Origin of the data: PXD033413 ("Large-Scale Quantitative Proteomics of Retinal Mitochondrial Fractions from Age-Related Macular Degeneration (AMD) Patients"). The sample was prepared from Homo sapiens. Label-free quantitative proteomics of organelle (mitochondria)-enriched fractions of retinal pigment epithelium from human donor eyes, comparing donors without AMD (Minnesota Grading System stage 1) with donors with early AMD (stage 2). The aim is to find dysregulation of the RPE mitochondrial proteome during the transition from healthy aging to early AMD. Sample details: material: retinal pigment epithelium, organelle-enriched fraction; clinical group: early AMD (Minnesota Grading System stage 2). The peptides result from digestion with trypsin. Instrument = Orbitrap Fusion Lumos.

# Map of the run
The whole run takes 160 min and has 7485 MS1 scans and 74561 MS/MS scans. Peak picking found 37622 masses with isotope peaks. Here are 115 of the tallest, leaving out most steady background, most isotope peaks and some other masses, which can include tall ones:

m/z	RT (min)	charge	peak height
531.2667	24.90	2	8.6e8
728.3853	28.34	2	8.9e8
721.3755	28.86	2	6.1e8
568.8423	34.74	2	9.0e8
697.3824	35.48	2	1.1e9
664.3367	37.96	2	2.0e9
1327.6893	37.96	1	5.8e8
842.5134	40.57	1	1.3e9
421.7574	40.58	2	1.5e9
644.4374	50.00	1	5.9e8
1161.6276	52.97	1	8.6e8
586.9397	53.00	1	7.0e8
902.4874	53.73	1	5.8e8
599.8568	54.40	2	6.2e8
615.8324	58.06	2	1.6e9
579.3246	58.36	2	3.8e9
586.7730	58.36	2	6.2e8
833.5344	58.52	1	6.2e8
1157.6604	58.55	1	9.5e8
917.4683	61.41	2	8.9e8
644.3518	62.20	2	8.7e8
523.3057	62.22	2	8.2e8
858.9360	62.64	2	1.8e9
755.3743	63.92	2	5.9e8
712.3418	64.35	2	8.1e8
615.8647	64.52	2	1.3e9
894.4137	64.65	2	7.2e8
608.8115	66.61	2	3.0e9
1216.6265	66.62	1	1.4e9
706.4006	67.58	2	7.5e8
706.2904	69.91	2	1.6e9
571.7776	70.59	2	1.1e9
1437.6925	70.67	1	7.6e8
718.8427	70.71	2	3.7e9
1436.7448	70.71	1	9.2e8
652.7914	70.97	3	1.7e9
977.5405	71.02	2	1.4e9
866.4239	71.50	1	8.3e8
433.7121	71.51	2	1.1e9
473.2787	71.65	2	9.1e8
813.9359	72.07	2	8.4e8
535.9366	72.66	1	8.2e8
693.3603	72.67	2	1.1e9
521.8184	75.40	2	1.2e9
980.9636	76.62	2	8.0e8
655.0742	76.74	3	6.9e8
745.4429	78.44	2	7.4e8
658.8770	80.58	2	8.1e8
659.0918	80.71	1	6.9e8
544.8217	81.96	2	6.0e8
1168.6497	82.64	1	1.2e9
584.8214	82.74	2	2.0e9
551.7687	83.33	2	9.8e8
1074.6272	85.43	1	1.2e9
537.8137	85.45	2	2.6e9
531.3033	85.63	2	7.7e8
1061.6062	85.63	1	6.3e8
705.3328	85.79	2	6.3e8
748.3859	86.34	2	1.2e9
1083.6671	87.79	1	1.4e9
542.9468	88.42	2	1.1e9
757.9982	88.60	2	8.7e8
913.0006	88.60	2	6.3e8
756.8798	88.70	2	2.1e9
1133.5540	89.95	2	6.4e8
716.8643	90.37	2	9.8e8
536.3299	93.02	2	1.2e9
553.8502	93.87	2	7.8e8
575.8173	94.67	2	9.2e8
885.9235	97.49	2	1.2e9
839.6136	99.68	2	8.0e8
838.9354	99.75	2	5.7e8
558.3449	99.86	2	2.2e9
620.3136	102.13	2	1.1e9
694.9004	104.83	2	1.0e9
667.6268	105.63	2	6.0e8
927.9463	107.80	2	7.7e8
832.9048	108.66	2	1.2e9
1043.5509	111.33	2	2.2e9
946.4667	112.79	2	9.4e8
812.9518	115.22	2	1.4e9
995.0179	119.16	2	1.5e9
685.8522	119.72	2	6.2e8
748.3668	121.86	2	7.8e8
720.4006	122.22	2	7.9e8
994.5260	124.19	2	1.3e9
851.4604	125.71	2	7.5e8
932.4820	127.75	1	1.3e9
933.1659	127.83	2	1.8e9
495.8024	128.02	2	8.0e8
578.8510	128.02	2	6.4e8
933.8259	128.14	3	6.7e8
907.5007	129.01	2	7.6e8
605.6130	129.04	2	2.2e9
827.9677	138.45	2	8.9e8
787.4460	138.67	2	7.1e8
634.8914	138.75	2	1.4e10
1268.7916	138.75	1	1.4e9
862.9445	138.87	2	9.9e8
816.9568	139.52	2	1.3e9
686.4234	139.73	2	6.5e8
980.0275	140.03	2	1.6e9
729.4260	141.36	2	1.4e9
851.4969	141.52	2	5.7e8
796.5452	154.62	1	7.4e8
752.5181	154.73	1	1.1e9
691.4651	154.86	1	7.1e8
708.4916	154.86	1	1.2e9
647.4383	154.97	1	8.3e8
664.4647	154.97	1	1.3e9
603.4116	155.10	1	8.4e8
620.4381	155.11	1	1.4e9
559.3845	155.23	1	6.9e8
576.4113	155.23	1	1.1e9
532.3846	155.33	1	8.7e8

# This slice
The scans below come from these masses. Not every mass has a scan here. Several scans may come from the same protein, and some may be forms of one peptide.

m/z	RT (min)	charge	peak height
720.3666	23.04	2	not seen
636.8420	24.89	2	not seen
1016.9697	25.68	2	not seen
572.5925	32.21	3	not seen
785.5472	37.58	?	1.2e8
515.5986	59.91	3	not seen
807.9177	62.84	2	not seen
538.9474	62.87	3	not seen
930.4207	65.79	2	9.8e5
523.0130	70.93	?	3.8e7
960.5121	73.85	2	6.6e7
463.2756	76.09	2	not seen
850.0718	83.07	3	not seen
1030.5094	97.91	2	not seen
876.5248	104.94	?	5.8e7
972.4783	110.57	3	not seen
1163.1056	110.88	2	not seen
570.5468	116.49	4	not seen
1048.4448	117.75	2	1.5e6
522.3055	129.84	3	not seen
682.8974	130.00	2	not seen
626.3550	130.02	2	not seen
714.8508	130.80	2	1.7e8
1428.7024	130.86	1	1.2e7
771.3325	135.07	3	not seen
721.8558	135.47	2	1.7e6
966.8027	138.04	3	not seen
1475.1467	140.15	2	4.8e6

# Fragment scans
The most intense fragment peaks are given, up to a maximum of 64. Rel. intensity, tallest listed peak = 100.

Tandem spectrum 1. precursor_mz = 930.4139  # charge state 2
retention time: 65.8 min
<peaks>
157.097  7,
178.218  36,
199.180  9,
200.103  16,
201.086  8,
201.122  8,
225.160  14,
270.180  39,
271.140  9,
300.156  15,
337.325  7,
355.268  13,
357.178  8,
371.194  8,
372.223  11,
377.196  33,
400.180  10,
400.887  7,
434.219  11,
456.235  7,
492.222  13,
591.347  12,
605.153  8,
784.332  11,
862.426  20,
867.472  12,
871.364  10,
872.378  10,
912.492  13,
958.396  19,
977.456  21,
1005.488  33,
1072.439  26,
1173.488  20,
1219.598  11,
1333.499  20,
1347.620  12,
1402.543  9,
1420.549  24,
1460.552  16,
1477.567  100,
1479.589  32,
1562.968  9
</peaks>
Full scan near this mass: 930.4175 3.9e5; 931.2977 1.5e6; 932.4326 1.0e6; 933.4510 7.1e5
Peak annotations: 377.196 y3 +MGR[+14.0157] | 492.222 y4 +D | 784.332 y6 +YE | 871.364 y7 +S | 958.396 y8 +S | 1072.439 y9 +N | 1173.488 y10 +T | 1333.499 y11 +C[+57.0215] | 1420.549 y12 +S | 1477.567 y13 +G | 157.097 b2 +VG | 270.180 b3 +L | 1402.543 y12-18 | 1460.552 y13-17 | 872.378 y16-17(2+)
Peptide candidates:
1) VGLIGSC[+57.0215]TNSSYEDMGR[+14.0157] 85%
Source protein: Aconitate hydratase, mitochondrial (ACO2, Q99798)

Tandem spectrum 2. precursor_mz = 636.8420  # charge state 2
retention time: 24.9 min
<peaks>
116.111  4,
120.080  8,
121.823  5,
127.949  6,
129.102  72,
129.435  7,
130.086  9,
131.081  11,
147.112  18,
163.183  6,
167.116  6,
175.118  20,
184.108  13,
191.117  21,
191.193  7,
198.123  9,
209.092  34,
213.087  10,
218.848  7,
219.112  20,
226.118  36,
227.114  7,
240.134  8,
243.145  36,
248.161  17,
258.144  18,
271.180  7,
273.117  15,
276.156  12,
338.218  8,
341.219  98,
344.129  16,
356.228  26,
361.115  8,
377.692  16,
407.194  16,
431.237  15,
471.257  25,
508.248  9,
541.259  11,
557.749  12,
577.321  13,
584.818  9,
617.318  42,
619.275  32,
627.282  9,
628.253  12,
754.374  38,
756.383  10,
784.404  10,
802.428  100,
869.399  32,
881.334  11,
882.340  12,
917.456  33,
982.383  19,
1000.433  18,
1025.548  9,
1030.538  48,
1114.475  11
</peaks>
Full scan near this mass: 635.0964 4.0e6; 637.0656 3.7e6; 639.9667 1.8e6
Peak annotations: 147.112 y1 +K | 248.161 y2 +T | 577.321 y5 +TVE | 802.428 y7 +PQ | 917.456 y8 +D | 1030.538 y9 +L | 243.145 b2 +NK | 356.228 b3 +L | 471.257 b4 +D | 129.102 y1-18 | 130.086 y1-17 | 226.118 b2-17 | 338.218 b3-18
Peptide candidates:
1) NKLDPQTVETK 99%
Source protein: a variant or close relative of Active breakpoint cluster region-related protein (ABR, Q12979)

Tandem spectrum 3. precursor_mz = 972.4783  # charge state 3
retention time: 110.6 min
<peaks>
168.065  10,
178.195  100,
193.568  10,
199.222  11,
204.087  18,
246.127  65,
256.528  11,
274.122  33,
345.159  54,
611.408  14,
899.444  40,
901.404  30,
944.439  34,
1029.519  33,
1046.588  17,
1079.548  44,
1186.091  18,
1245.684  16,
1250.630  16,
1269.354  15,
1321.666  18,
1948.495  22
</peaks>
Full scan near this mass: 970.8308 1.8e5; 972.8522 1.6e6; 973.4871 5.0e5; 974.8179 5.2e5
Peak annotations: 899.444 y17(2+) | 1029.519 y19(2+) +FI | 1250.630 y23(2+) | 1321.666 y25(2+) +AA | 274.122 b2 +C[+57.0215]L | 345.159 b3 +A | 246.127 a2
Peptide candidates:
1) C[+57.0215]LAAEDVVFIGPDTHAIQAMGDKIESK 60%
Source protein: Propionyl-CoA carboxylase alpha chain, mitochondrial (PCCA, P05165), if the peptide is right

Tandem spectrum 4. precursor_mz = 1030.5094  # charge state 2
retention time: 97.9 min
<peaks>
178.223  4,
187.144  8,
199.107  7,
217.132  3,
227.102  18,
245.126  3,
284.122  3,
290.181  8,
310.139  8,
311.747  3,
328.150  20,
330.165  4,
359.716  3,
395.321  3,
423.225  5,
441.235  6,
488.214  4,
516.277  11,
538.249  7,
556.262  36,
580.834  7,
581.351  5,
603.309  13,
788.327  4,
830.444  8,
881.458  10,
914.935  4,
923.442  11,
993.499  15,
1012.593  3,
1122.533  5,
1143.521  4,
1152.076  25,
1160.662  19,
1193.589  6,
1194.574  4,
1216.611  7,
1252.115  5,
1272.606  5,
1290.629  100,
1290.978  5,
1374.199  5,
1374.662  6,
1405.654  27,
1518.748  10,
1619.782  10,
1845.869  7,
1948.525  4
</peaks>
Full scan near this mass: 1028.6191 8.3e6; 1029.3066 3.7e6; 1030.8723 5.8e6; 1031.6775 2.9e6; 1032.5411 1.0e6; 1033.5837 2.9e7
Peak annotations: 290.181 y2 +TR[+14.0157] | 516.277 y4 +PE | 603.309 y5 +S | 830.444 y7 +NI | 993.499 y8 +Y | 1122.533 y9 +E | 1193.589 y10 +A | 1290.629 y11 +P | 1405.654 y12 +D | 1518.748 y13 +L | 1619.782 y14 +T | 1845.869 y16 +PE | 923.442 y16(2+) | 441.235 b4 | 1272.606 y11-18 | 914.935 y16-17(2+) | 423.225 b4-18 | 187.144 a2 | 199.107 int PE-28 | 227.102 int PE | 284.122 int DPA | 310.139 int PET-18 | 328.150 int PET | 330.165 int TLD | 556.262 int PETLD
Peptide candidates:
1) TLPETLDPAEYNISPETR[+14.0157] 75%
2) TLPETLDPAEYNISPE[+14.0157]TR 10%
The site of the modification is ambiguous.
Source protein: NADH dehydrogenase [ubiquinone] 1 beta subcomplex subunit 4 (NDUFB4, O95168)

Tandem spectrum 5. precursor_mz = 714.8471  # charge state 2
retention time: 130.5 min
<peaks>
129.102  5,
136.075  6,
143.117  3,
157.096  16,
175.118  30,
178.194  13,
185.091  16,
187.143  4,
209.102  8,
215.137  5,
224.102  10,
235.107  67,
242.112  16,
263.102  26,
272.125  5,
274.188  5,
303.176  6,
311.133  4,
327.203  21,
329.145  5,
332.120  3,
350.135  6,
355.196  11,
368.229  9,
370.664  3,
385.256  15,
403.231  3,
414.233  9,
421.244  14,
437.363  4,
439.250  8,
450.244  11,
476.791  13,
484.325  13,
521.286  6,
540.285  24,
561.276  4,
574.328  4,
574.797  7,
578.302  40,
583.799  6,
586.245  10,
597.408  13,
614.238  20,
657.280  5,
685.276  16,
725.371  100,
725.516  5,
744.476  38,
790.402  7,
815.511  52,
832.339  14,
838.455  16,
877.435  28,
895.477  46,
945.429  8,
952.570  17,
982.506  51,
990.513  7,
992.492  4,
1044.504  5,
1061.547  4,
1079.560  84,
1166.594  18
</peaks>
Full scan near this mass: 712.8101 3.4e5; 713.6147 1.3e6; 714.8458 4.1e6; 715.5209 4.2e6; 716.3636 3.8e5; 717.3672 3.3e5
Peak annotations: 175.118 y1 +R | 303.176 y2 +Q | 450.244 y3 +F | 521.286 y4 +A | 578.302 y5 +G | 725.371 y6 +F | 838.455 y7 +I | 895.477 y8 +G | 982.506 y9 +S | 1079.560 y10 +P | 540.285 y10(2+) | 1166.594 y11 +S | 583.799 y11(2+) | 263.102 b2 +DF | 350.135 b3 +S | 561.276 y5-17 | 1061.547 y10-18 | 574.797 y11-18(2+) | 332.120 b3-18 | 235.107 a2 | 157.096 int SP-28 | 185.091 int SP | 224.102 int PSG-18 | 242.112 int PSG | 272.125 int SPS | 329.145 int SPSG | 355.196 int PSGI
Peptide candidates:
1) DFSPSGIFGAFQR 99%
Source protein: ATP synthase F(0) complex subunit f, mitochondrial (ATP5MF, P56134)

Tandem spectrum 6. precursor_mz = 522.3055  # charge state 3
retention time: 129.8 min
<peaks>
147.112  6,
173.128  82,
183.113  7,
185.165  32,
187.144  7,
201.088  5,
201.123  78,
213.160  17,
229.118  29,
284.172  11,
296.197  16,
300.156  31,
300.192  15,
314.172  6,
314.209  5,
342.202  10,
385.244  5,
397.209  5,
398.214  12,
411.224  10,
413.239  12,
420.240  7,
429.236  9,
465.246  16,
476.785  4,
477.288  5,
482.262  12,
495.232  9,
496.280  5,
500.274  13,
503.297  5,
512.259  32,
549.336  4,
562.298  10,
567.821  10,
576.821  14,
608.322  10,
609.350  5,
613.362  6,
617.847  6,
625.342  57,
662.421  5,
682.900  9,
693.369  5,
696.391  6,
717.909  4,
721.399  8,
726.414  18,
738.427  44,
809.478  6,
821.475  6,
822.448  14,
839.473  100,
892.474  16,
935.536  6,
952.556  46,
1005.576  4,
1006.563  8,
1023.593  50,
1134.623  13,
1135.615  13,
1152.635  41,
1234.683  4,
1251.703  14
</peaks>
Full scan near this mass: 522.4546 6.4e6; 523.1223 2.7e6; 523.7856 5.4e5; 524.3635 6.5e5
Peak annotations: 147.112 y1 +K | 284.172 y2 +H | 398.214 y3 +N | 512.259 y4 +N | 625.342 y5 +L | 738.427 y6 +L | 839.473 y7 +T | 420.240 y7(2+) | 952.556 y8 +L | 476.785 y8(2+) | 1023.593 y9 +A | 1152.635 y10 +E | 576.821 y10(2+) | 1251.703 y11 +V | 682.900 y12(2+) +I | 726.414 y13(2+) +S | 201.123 b2 +IS | 314.209 b3 +I | 495.232 y4-17 | 721.399 y6-17 | 822.448 y7-17 | 935.536 y8-17 | 1005.576 y9-18 | 1006.563 y9-17 | 503.297 y9-18(2+) | 1134.623 y10-18 | 1135.615 y10-17 | 567.821 y10-18(2+) | 1234.683 y11-17 | 617.847 y11-17(2+) | 183.113 b2-18 | 296.197 b3-18 | 809.478 b8-18 | 173.128 a2 | 185.165 int IV-28 | 201.088 int EA | 213.160 int IV | 229.118 int VE | 300.156 int VEA | 300.192 int SIV | 314.172 int EAL | 342.202 int IVE | 413.239 int IVEA | 429.236 int SIVE
Peptide candidates:
1) ISIVEALTLLNNHK 99%
Source protein: NADH dehydrogenase [ubiquinone] 1 alpha subcomplex assembly factor 4 (NDUFAF4, Q9P032)

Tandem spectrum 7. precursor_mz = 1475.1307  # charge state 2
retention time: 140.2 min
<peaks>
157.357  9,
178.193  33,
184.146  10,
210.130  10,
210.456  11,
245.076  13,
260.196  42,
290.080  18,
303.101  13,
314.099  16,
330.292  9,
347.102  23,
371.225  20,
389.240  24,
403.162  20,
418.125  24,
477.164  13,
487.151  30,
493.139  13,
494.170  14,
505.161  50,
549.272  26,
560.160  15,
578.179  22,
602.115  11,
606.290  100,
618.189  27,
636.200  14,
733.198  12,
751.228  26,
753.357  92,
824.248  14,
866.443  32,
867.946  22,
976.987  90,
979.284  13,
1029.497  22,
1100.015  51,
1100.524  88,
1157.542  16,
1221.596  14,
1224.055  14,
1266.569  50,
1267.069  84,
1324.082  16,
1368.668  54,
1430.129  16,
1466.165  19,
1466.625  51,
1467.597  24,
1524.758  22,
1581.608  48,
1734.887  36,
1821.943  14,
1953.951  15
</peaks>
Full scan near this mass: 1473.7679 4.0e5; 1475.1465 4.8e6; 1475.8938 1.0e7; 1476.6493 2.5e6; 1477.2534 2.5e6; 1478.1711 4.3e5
Peak annotations: 260.196 y2 +LK | 389.240 y3 +E | 549.272 y4 +C[+57.0215] | 606.290 y5 +G | 753.357 y6 +F | 866.443 y7 +L | 1029.497 y8 +Y | 1368.668 y11 +PQN | 1524.758 y12 +R | 1734.887 y14 +PL | 867.946 y14(2+) | 1821.943 y15 +S | 976.987 y16(2+) +M | 1100.015 y18(2+) +MD | 1157.542 y19(2+) +D | 1266.569 y21(2+) +SM | 1324.082 y22(2+) +D | 303.101 b2 +[+42.0106]-ME | 418.125 b3 +D | 505.161 b4 +S | 636.200 b5 +M | 751.228 b6 +D | 1581.608 b13 | 371.225 y3-18 | 487.151 b4-18 | 618.189 b5-18 | 979.284 b8-18 | 477.164 a4 | 1466.625 p-17(2+) | 245.076 int ED | 290.080 int C[+57.0215]E | 347.102 int GC[+57.0215]E | 403.162 int C[+57.0215]EL | 493.139 int MDMD | 494.170 int FGC[+57.0215]E | 1100.524 y18(2+) M+1 | 1267.069 y21(2+) M+1
Peptide candidates:
1) [+42.0106]-MEDSMDMDMSPLRPQNYLFGC[+57.0215]ELK 99%
Source protein: Nucleophosmin (NPM1, P06748)

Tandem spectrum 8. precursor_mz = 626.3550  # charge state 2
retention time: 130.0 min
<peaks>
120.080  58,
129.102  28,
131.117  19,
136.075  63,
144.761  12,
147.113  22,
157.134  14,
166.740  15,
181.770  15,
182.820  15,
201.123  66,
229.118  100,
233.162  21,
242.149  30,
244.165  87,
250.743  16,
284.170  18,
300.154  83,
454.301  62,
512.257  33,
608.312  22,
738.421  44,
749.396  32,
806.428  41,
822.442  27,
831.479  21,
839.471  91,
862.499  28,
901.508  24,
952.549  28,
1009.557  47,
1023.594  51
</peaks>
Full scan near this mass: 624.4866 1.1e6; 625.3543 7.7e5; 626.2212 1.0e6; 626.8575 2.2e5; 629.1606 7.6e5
Relative to scan 6, the neutral mass is about 313.20 Da lighter. Shared peaks include that scan's y1, y2, y4, y6, y7, y8 and y9.
Peak annotations: 147.113 y1 +K | 284.170 y2 +H | 512.257 y4 +NN | 738.421 y6 +LL | 839.471 y7 +T | 952.549 y8 +L | 1023.594 y9 +A | 229.118 b2 +VE | 300.154 b3 +A | 129.102 y1-18 | 608.312 y5-17 | 822.442 y7-17 | 201.123 a2
Peptide candidates:
1) VEALTLLNNHK 99%
Source protein: NADH dehydrogenase [ubiquinone] 1 alpha subcomplex assembly factor 4 (NDUFAF4, Q9P032)

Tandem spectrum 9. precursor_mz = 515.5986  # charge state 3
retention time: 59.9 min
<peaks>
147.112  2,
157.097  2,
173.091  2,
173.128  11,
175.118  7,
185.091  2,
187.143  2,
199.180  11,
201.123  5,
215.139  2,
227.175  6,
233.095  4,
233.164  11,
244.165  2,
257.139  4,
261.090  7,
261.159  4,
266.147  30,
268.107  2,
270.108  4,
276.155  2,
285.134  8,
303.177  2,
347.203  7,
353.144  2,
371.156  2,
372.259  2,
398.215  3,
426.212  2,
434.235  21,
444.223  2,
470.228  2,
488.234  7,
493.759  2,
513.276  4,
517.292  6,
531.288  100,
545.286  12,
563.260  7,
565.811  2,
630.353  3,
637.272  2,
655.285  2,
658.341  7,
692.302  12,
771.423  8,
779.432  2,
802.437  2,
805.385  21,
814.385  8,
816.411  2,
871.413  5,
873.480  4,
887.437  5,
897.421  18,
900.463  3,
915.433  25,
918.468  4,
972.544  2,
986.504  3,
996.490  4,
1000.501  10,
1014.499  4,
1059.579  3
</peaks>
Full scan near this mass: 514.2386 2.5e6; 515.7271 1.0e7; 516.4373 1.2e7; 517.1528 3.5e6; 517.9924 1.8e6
Peak annotations: 175.118 y1 +R | 347.203 y3 +TA | 434.235 y4 +S | 531.288 y5 +P | 266.147 y5(2+) | 630.353 y6 +V | 1000.501 y10 | 261.159 b2 +FL | 545.286 b4 +FH | 814.385 b7 +PGD | 915.433 b8 +T | 1014.499 b9 +V | 513.276 y5-18 | 257.139 y5-18(2+) | 897.421 b8-18 | 996.490 b9-18 | 233.164 a2 | 517.292 a4 | 887.437 a8 | 986.504 a9 | 157.097 int PS-28 | 173.091 int TA | 173.128 int TV-28 | 185.091 int PS | 201.123 int TV | 270.108 int PGD | 285.134 int FH | 371.156 int PGDT | 398.215 int LFH
Peptide candidates:
1) FLFHPGDTVPSTAR 99%
Source protein: Transmembrane protein 176B (TMEM176B, Q3YBM2)

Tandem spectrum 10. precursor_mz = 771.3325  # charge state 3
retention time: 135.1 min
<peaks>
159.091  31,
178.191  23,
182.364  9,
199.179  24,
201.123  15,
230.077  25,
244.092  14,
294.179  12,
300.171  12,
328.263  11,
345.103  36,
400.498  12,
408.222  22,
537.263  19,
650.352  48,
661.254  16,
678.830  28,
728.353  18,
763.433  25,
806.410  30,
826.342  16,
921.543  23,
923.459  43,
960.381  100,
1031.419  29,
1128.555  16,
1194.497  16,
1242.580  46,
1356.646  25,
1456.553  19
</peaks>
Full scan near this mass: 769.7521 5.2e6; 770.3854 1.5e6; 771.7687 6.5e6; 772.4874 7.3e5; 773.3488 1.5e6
Peak annotations: 661.254 y5 | 960.381 y7 +PW[+15.9949] | 1031.419 y8 +A | 230.077 b2 +ND | 345.103 b3 +D | 159.091 imm(W)
Peptide candidates:
1) NDDIWLVDFYAPW[+15.9949]C[+57.0215]GHC[+57.0215]K 25%
2) NDDIWLVDFYAP[+15.9949]WC[+57.0215]GHC[+57.0215]K 15%
The site of the modification is ambiguous.
Source protein: Protein disulfide-isomerase TMX3 (TMX3, Q96JJ7), if the peptide is right

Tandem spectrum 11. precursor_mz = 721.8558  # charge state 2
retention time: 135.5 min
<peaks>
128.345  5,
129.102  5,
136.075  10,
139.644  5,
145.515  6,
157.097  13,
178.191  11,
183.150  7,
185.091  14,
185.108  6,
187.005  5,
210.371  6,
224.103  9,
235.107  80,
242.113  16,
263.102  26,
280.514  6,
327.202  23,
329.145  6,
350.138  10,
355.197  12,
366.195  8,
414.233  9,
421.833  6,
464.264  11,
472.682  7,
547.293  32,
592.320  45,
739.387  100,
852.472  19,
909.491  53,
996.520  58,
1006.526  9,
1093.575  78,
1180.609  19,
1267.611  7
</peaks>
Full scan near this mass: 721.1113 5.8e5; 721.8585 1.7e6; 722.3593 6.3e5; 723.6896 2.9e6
Against scan 5, this peptide measures about 14.02 Da heavier. Shared peaks include that scan's b2 and b3. Moved by the same mass: scan 5's y3 to 464.264, y5 to 592.320, y6 to 739.387, y7 to 852.472, y8 to 909.491.
Peak annotations: 464.264 y3 +FQR[+14.0157] | 592.320 y5 +GA | 739.387 y6 +F | 852.472 y7 +I | 909.491 y8 +G | 996.520 y9 +S | 1093.575 y10 +P | 547.293 y10(2+) | 1180.609 y11 +S | 263.102 b2 +DF | 350.138 b3 +S | 235.107 a2 | 157.097 int SP-28 | 185.091 int SP | 224.103 int PSG-18 | 242.113 int PSG | 329.145 int SPSG | 355.197 int PSGI
Peptide candidates:
1) DFSPSGIFGAFQR[+14.0157] 85%
Source protein: ATP synthase F(0) complex subunit f, mitochondrial (ATP5MF, P56134)

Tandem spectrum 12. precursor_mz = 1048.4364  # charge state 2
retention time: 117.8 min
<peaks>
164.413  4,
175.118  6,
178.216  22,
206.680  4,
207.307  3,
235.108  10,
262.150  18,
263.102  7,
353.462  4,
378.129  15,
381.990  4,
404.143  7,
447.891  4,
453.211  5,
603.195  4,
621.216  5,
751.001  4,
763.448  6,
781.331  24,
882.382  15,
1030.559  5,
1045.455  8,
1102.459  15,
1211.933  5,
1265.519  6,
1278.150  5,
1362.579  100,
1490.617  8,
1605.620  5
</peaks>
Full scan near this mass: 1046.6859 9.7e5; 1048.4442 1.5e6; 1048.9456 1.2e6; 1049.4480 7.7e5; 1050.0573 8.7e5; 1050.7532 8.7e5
Peak annotations: 175.118 y1 +R | 262.150 y2 +S | 781.331 y6 | 882.382 y7 +T | 1045.455 y8 +Y | 1102.459 y9 +G | 1265.519 y10 +Y | 1362.579 y11 +P | 1490.617 y13 +GA | 263.102 b2 +DF | 378.129 b3 +D | 235.108 a2
Peptide candidates:
1) DFDLDGAPYGYTPFC[+57.0215]DSR 99%
Source protein: UDP-glucose:glycoprotein glucosyltransferase 2 (UGGT2, Q9NYU1)

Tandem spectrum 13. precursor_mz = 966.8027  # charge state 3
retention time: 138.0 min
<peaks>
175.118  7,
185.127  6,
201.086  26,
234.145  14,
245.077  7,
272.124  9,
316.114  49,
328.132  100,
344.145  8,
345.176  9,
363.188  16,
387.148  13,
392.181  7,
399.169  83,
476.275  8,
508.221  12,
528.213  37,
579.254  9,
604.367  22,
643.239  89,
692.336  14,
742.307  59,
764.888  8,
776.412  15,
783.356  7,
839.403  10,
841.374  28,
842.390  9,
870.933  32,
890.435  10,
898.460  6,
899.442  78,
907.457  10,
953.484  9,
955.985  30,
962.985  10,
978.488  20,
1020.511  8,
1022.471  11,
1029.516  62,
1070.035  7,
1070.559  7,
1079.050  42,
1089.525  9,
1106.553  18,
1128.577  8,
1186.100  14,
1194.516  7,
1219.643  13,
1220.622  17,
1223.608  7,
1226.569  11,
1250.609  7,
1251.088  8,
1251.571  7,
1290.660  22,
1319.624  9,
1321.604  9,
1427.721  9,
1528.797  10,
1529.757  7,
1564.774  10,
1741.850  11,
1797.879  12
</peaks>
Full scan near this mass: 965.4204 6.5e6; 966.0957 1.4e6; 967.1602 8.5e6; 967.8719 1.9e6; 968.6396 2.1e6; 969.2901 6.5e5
Peak annotations: 234.145 y2 +SK | 363.188 y3 +E | 476.275 y4 +I | 604.367 y5 +K | 776.412 y7 +GD | 907.457 y8 +M | 978.488 y9 +A | 1106.553 y10 +Q | 1219.643 y11 +I | 1290.660 y12 +A | 1427.721 y13 +H | 1528.797 y14 +T | 764.888 y14(2+) | 870.933 y16(2+) +PD | 1797.879 y17 +G | 899.442 y17(2+) | 955.985 y18(2+) +I | 1029.516 y19(2+) +F | 1079.050 y20(2+) +V | 1128.577 y21(2+) +V | 1186.100 y22(2+) +D | 1250.609 y23(2+) +E | 328.132 b3 +C[+39.9949]LA | 399.169 b4 +A | 528.213 b5 +E | 643.239 b6 +D | 742.307 b7 +V | 841.374 b8 +V | 345.176 y3-18 | 890.435 y8-17 | 1089.525 y10-17 | 1020.511 y19-18(2+) | 1070.035 y20-18(2+) | 185.127 int LA | 201.086 int AE | 245.077 int ED | 272.124 int AAE | 316.114 int AED | 344.145 int EDV | 387.148 int AAED
Peptide candidates:
1) C[+39.9949]LAAEDVVFIGPDTHAIQAMGDKIESK 70%
Source protein: Propionyl-CoA carboxylase alpha chain, mitochondrial (PCCA, P05165), if the peptide is right

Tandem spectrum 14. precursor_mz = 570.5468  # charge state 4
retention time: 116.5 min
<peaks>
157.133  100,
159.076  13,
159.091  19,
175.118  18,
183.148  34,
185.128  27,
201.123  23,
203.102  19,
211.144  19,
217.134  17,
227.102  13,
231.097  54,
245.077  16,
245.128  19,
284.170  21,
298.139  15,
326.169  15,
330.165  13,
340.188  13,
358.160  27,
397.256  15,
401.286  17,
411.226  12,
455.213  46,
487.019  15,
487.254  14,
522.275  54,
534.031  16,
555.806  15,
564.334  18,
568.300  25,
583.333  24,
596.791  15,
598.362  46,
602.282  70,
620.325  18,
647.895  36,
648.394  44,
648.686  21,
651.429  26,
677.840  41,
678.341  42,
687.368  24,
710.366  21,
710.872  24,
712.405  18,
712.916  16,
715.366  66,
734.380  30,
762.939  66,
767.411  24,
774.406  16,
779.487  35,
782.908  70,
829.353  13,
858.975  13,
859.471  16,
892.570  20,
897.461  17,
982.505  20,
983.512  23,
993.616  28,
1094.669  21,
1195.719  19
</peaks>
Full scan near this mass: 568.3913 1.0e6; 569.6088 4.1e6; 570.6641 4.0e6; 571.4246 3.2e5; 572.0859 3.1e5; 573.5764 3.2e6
Peak annotations: 284.170 y2 +HK | 397.256 y3 +L | 583.333 y4 +W | 982.505 y8 | 555.806 y9(2+) +K | 620.325 y10(2+) +E | 677.840 y11(2+) +D | 734.380 y12(2+) +L | 782.908 y13(2+) +P | 522.275 y13(3+) | 245.128 b2 +FP | 487.254 b4 +LE | 602.282 b5 +D | 715.366 b6 +I | 217.134 a2 | 687.368 a6 | 326.169 int DIP | 340.188 int PLE | 358.160 int LED | 455.213 int PLED | 568.300 int PLEDI | 159.091 imm(W) | 678.341 y11(2+) M+1 | 983.512 y8 M+1
Peptide candidates:
1) FPLEDIPLDEKEAAQWLHK 99%
Source protein: 1-acyl-sn-glycerol-3-phosphate acyltransferase gamma (AGPAT3, Q9NRZ7)

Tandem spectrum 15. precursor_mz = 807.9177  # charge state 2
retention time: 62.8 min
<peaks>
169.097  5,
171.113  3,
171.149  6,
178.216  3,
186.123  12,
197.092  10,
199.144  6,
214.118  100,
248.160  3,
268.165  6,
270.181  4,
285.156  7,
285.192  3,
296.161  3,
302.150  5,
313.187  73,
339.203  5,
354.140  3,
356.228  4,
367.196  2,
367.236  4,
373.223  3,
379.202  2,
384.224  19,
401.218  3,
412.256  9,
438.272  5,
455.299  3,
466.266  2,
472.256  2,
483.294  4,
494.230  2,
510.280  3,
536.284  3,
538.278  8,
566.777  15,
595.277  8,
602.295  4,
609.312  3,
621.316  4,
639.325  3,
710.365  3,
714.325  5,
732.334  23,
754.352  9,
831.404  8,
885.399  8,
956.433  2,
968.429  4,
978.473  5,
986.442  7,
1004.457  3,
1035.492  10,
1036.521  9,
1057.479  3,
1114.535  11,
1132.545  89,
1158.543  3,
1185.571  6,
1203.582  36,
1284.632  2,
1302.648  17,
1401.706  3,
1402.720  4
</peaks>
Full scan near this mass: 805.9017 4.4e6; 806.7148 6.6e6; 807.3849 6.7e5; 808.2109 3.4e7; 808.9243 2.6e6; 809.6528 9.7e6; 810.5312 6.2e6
Peak annotations: 248.160 y2 +TK | 379.202 y3 +M | 494.230 y4 +D | 595.277 y5 +T | 732.334 y6 +H | 831.404 y7 +V | 978.473 y8 +F | 1035.492 y9 +G | 1132.545 y10 +P | 566.777 y10(2+) | 1203.582 y11 +A | 602.295 y11(2+) | 1302.648 y12 +V | 214.118 b2 +VN | 313.187 b3 +V | 412.256 b4 +V | 483.294 b5 +A | 714.325 y6-18 | 1114.535 y10-18 | 1185.571 y11-18 | 1284.632 y12-18 | 197.092 b2-17 | 296.161 b3-17 | 466.266 b5-17 | 186.123 a2 | 285.192 a3 | 455.299 a5 | 169.097 int AP | 171.113 int VA | 171.149 int VV-28 | 199.144 int VV | 268.165 int VAP | 270.181 int VVA | 302.150 int PGF | 354.140 int HTD | 367.236 int VVAP | 384.224 int NVVA | 401.218 int PGFV | 538.278 int PGFVH | 639.325 int PGFVHT
Peptide candidates:
1) VNVVAPGFVHTDMTK 99%
Source protein: 3-oxoacyl-[acyl-carrier-protein] reductase (CBR4, Q8N4T8)

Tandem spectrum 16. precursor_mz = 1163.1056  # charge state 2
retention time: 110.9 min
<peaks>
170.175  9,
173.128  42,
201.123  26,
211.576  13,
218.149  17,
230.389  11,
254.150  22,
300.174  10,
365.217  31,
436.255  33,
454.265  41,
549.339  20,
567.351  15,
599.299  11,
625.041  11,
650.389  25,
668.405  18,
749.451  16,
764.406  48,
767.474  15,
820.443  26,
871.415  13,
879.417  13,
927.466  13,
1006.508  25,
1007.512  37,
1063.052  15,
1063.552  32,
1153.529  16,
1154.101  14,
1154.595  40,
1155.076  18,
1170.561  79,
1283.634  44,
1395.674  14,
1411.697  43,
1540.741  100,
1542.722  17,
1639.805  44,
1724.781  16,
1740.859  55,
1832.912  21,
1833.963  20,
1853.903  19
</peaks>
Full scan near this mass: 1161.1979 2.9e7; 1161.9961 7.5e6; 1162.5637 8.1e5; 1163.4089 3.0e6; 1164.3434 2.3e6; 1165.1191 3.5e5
Peak annotations: 218.149 y2 +AK | 365.217 y3 +F | 764.406 y6 +RDQ | 879.417 y7 +D | 1170.561 y9 +YQ | 1283.634 y10 +I | 1411.697 y11 +Q | 1540.741 y12 +E | 1639.805 y13 +V | 1740.859 y14 +T | 1853.903 y15 +L | 927.466 y15(2+) | 1006.508 y17(2+) +GT | 1063.052 y18(2+) +L | 201.123 b2 +SI | 1832.912 b16 | 1153.529 y9-17 | 454.265 b5-18 | 567.351 b6-18 | 668.405 b7-18 | 767.474 b8-18 | 173.128 a2 | 1154.101 p-18(2+) | 1154.595 p-17(2+) | 1063.552 y18(2+) M+1
Peptide candidates:
1) SILGTLTVEQIYQDRDQFAK 99%
Source protein: Flotillin-2 (FLOT2, Q14254)

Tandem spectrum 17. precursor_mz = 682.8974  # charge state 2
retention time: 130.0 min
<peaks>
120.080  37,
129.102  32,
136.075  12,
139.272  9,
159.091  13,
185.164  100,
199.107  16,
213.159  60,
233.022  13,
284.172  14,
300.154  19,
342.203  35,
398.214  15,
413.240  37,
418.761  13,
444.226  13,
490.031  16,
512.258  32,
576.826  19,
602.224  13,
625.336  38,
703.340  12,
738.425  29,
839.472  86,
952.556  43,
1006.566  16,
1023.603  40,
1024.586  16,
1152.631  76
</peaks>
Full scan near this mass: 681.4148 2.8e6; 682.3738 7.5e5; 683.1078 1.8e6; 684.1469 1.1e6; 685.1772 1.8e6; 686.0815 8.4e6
Against scan 8, the neutral mass is about 113.08 Da heavier. Recurring here: scan 8's y2, y4, y6, y7, y8 and y9. Moved by the same mass: scan 8's b2 to 342.203 (b3 here), b3 to 413.240 (b4 here).
Peak annotations: 284.172 y2 +HK | 398.214 y3 +N | 512.258 y4 +N | 625.336 y5 +L | 738.425 y6 +L | 839.472 y7 +T | 952.556 y8 +L | 1023.603 y9 +A | 1152.631 y10 +E | 576.826 y10(2+) | 213.159 b2 +IV | 342.203 b3 +E | 413.240 b4 +A | 129.102 y1-18 | 1006.566 y9-17 | 185.164 a2 | 300.154 int VEA
Peptide candidates:
1) IVEALTLLNNHK 99%
Source protein: NADH dehydrogenase [ubiquinone] 1 alpha subcomplex assembly factor 4 (NDUFAF4, Q9P032)

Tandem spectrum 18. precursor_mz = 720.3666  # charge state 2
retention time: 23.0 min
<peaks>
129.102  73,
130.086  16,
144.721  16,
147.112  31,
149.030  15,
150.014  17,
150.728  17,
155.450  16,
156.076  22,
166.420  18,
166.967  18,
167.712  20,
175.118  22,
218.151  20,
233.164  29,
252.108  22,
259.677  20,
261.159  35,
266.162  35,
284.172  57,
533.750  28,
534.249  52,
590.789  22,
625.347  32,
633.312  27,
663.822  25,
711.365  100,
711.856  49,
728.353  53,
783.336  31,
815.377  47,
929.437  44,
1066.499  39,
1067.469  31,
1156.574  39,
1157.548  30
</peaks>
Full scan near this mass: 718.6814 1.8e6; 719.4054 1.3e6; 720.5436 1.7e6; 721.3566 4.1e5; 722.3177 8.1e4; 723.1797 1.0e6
Peak annotations: 147.112 y1 +K | 284.172 y2 +H | 815.377 y6 | 929.437 y7 +N | 1066.499 y8 +H | 533.750 y8(2+) | 663.822 y10(2+) +FI | 261.159 b2 +LF | 625.347 b5 +IHN | 1156.574 b9 | 129.102 y1-18 | 130.086 y1-17 | 266.162 y2-18 | 233.164 a2 | 711.365 p-18(2+) | 711.856 p-17(2+) | 252.108 int HN
Peptide candidates:
1) LFIHNHEQHHK 99%
Source protein: Procollagen-lysine,2-oxoglutarate 5-dioxygenase 1 (PLOD1, Q02809)

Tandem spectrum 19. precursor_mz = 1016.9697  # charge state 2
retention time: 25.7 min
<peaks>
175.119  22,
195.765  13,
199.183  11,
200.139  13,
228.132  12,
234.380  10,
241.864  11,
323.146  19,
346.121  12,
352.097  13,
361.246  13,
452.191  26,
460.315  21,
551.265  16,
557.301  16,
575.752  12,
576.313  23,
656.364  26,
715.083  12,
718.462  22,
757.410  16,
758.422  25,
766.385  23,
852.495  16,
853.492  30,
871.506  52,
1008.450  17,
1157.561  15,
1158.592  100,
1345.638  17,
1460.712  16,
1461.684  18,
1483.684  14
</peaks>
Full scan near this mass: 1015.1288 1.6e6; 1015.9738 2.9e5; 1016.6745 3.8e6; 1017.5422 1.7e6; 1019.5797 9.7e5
Peak annotations: 175.119 y1 +R | 576.313 y5 | 1158.592 y10 | 1460.712 y13 +SSQ | 228.132 b2 +NL | 200.139 a2 | 1008.450 p-17(2+) | 346.121 int C[+57.0215]GQ
Peptide candidates:
1) NLC[+57.0215]GQSSQPLNEEGSEKR 90%
Source protein: Transmembrane protein 176B (TMEM176B, Q3YBM2)

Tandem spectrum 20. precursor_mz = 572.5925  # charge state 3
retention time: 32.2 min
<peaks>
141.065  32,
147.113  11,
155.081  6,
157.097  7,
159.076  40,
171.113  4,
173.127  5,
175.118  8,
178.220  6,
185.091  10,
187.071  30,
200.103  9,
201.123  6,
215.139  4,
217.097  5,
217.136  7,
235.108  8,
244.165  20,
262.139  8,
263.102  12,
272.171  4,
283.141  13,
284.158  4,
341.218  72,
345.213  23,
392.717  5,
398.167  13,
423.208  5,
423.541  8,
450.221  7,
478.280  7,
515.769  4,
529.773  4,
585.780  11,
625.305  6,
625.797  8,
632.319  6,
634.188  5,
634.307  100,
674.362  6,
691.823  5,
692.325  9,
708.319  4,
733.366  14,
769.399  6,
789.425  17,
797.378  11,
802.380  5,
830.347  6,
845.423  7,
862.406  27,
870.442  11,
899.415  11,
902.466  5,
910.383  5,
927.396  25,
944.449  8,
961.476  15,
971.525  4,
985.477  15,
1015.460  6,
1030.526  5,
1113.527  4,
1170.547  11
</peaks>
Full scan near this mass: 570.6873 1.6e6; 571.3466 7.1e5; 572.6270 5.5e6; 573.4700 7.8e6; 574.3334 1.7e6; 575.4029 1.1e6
Peak annotations: 147.113 y1 +K | 244.165 y2 +P | 341.218 y3 +P | 171.113 y3(2+) | 478.280 y4 +H | 769.399 y6 +YQ | 870.442 y7 +T | 985.477 y8 +D | 1113.527 y9 +Q | 1170.547 y10 +G | 585.780 y10(2+) | 634.307 y11(2+) +P | 691.823 y12(2+) +D | 187.071 b2 +GE | 625.305 y11-18(2+) | 625.797 y11-17(2+) | 159.076 a2 | 155.081 int PG | 235.108 int FD-28 | 263.102 int FD | 283.141 int PGQ | 398.167 int DPGQ
Peptide candidates:
1) GEFDPGQDTYQHPPK 99%
Source protein: Aconitate hydratase, mitochondrial (ACO2, Q99798)

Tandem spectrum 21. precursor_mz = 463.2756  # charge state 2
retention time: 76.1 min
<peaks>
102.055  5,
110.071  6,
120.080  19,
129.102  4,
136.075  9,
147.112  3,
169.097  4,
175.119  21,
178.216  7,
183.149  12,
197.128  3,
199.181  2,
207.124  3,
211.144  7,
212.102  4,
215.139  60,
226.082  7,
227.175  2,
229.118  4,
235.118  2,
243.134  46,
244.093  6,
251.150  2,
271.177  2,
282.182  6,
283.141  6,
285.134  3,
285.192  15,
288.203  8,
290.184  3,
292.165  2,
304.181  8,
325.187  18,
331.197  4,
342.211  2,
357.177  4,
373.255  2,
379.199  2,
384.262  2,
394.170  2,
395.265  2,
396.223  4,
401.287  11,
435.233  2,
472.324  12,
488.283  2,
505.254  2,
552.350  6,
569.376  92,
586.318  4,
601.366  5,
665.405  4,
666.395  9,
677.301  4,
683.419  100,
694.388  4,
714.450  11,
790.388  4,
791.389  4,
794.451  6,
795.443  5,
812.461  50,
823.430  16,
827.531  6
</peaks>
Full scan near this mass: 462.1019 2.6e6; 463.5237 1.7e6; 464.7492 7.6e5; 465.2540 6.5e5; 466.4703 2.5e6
Peak annotations: 175.119 y1 +R | 288.203 y2 +L | 401.287 y3 +L | 472.324 y4 +A | 569.376 y5 +P | 285.192 y5(2+) | 683.419 y6 +N | 342.211 y6(2+) | 812.461 y7 +E | 243.134 b2 +IE | 357.177 b3 +N | 271.177 y2-17 | 384.262 y3-17 | 552.350 y5-17 | 666.395 y6-17 | 794.451 y7-18 | 215.139 a2 | 169.097 int PA | 199.181 int LL-28 | 212.102 int NP | 226.082 int EN-18 | 227.175 int LL | 244.093 int EN | 282.182 int PAL | 283.141 int NPA | 395.265 int PALL | 396.223 int NPAL | 102.055 imm(E)
Peptide candidates:
1) IENPALLR 99%
Source protein: NADH dehydrogenase [ubiquinone] 1 beta subcomplex subunit 4 (NDUFB4, O95168)

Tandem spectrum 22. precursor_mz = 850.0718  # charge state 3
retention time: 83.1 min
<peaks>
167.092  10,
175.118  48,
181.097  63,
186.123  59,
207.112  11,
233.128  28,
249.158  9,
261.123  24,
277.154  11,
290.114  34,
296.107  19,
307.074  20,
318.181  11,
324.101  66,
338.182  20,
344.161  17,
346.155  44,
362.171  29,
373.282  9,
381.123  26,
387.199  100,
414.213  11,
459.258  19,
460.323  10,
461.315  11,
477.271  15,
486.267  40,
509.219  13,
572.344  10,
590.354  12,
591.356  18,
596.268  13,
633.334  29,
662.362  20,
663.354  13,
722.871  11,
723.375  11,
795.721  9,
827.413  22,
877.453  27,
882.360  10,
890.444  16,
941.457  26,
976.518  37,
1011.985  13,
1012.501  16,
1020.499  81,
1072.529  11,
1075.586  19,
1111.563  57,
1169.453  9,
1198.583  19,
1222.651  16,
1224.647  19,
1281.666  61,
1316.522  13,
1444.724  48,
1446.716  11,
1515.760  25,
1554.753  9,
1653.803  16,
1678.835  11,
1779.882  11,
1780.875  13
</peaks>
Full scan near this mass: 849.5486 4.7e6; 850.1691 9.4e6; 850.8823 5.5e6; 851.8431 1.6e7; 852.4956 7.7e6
Peak annotations: -
Peptide candidates: no reliable match

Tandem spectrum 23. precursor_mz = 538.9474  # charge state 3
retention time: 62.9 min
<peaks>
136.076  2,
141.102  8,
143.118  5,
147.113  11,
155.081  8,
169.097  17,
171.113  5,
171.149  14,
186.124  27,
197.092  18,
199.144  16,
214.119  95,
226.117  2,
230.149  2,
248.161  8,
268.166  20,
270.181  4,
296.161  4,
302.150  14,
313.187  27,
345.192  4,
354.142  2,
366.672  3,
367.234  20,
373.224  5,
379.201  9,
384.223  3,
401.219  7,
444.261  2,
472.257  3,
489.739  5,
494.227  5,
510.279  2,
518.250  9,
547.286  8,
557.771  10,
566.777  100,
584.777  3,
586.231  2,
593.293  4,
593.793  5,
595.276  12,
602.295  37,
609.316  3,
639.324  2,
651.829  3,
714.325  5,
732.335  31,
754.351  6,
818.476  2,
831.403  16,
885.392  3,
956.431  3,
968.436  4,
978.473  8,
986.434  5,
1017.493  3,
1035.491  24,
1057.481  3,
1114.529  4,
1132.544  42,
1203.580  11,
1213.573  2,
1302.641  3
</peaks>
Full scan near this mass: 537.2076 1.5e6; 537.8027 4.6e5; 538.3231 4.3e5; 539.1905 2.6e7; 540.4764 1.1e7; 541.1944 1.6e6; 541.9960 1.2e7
Same neutral mass as scan 15, at another charge and at about the same time. The peaks in common include that scan's y7, y8, y9, y10, y10(2+), y11, y11(2+) and y12.
Peak annotations: 147.113 y1 +K | 248.161 y2 +T | 379.201 y3 +M | 494.227 y4 +D | 595.276 y5 +T | 732.335 y6 +H | 366.672 y6(2+) | 831.403 y7 +V | 978.473 y8 +F | 489.739 y8(2+) | 1035.491 y9 +G | 518.250 y9(2+) | 1132.544 y10 +P | 566.777 y10(2+) | 1203.580 y11 +A | 602.295 y11(2+) | 1302.641 y12 +V | 651.829 y12(2+) | 214.119 b2 +VN | 313.187 b3 +V | 230.149 y2-18 | 714.325 y6-18 | 1114.529 y10-18 | 557.771 y10-18(2+) | 593.293 y11-18(2+) | 197.092 b2-17 | 296.161 b3-17 | 186.124 a2 | 141.102 int AP-28 | 143.118 int VA-28 | 155.081 int PG | 169.097 int AP | 171.113 int VA | 171.149 int VV-28 | 199.144 int VV | 226.117 int APG | 268.166 int VAP | 270.181 int VVA | 302.150 int PGF | 354.142 int HTD | 367.234 int VVAP | 384.223 int NVVA | 401.219 int PGFV | 639.324 int PGFVHT | 593.793 y11-18(2+) M+1
Peptide candidates:
1) VNVVAPGFVHTDMTK 99%
Source protein: 3-oxoacyl-[acyl-carrier-protein] reductase (CBR4, Q8N4T8)

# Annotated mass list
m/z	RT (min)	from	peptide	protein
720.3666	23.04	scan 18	LFIHNHEQHHK	PLOD1
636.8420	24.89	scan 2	NKLDPQTVETK	a variant or close relative of ABR
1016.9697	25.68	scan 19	NLC[+57.0215]GQSSQPLNEEGSEKR	TMEM176B
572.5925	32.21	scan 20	GEFDPGQDTYQHPPK	ACO2
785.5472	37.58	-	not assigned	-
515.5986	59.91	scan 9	FLFHPGDTVPSTAR	TMEM176B
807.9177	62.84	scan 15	VNVVAPGFVHTDMTK	CBR4
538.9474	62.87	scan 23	VNVVAPGFVHTDMTK	CBR4
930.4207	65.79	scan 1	VGLIGSC[+57.0215]TNSSYEDMGR[+14.0157]	ACO2
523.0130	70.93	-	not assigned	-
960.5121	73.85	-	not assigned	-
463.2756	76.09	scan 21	IENPALLR	NDUFB4
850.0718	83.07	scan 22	not assigned	-
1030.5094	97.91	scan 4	TLPETLDPAEYNISPETR[+14.0157] (site uncertain)	NDUFB4
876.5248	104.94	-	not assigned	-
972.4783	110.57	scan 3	C[+57.0215]LAAEDVVFIGPDTHAIQAMGDKIESK (uncertain)	PCCA, if the peptide is right
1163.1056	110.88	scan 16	SILGTLTVEQIYQDRDQFAK	FLOT2
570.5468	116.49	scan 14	FPLEDIPLDEKEAAQWLHK	AGPAT3
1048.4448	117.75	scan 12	DFDLDGAPYGYTPFC[+57.0215]DSR	UGGT2
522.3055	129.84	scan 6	ISIVEALTLLNNHK	NDUFAF4
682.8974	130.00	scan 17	IVEALTLLNNHK	NDUFAF4
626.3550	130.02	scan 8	VEALTLLNNHK	NDUFAF4
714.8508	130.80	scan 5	DFSPSGIFGAFQR	ATP5MF
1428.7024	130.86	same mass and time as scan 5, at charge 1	DFSPSGIFGAFQR	ATP5MF
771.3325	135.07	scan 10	NDDIWLVDFYAPW[+15.9949]C[+57.0215]GHC[+57.0215]K (only a guess)	TMX3, if the peptide is right
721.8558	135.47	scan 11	DFSPSGIFGAFQR[+14.0157]	ATP5MF
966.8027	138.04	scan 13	C[+39.9949]LAAEDVVFIGPDTHAIQAMGDKIESK (uncertain)	PCCA, if the peptide is right
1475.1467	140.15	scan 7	[+42.0106]-MEDSMDMDMSPLRPQNYLFGC[+57.0215]ELK	NPM1

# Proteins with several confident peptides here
- Scans 1 and 20: 2 peptides of Aconitate hydratase, mitochondrial (ACO2, Q99798). These scans cover residues 379-395 and 535-549 of its 780 residues.
- Scans 4 and 21: 2 peptides of NADH dehydrogenase [ubiquinone] 1 beta subcomplex subunit 4 (NDUFB4, O95168). These scans cover residues 13-30 and 60-67 of its 129 residues.
- Scans 6, 8 and 17: 3 peptides of NADH dehydrogenase [ubiquinone] 1 alpha subcomplex assembly factor 4 (NDUFAF4, Q9P032). These scans cover residues 114-127 of its 175 residues.
- Scans 9 and 19: 2 peptides of Transmembrane protein 176B (TMEM176B, Q3YBM2). These scans cover residues 46-59 and 231-248 of its 270 residues.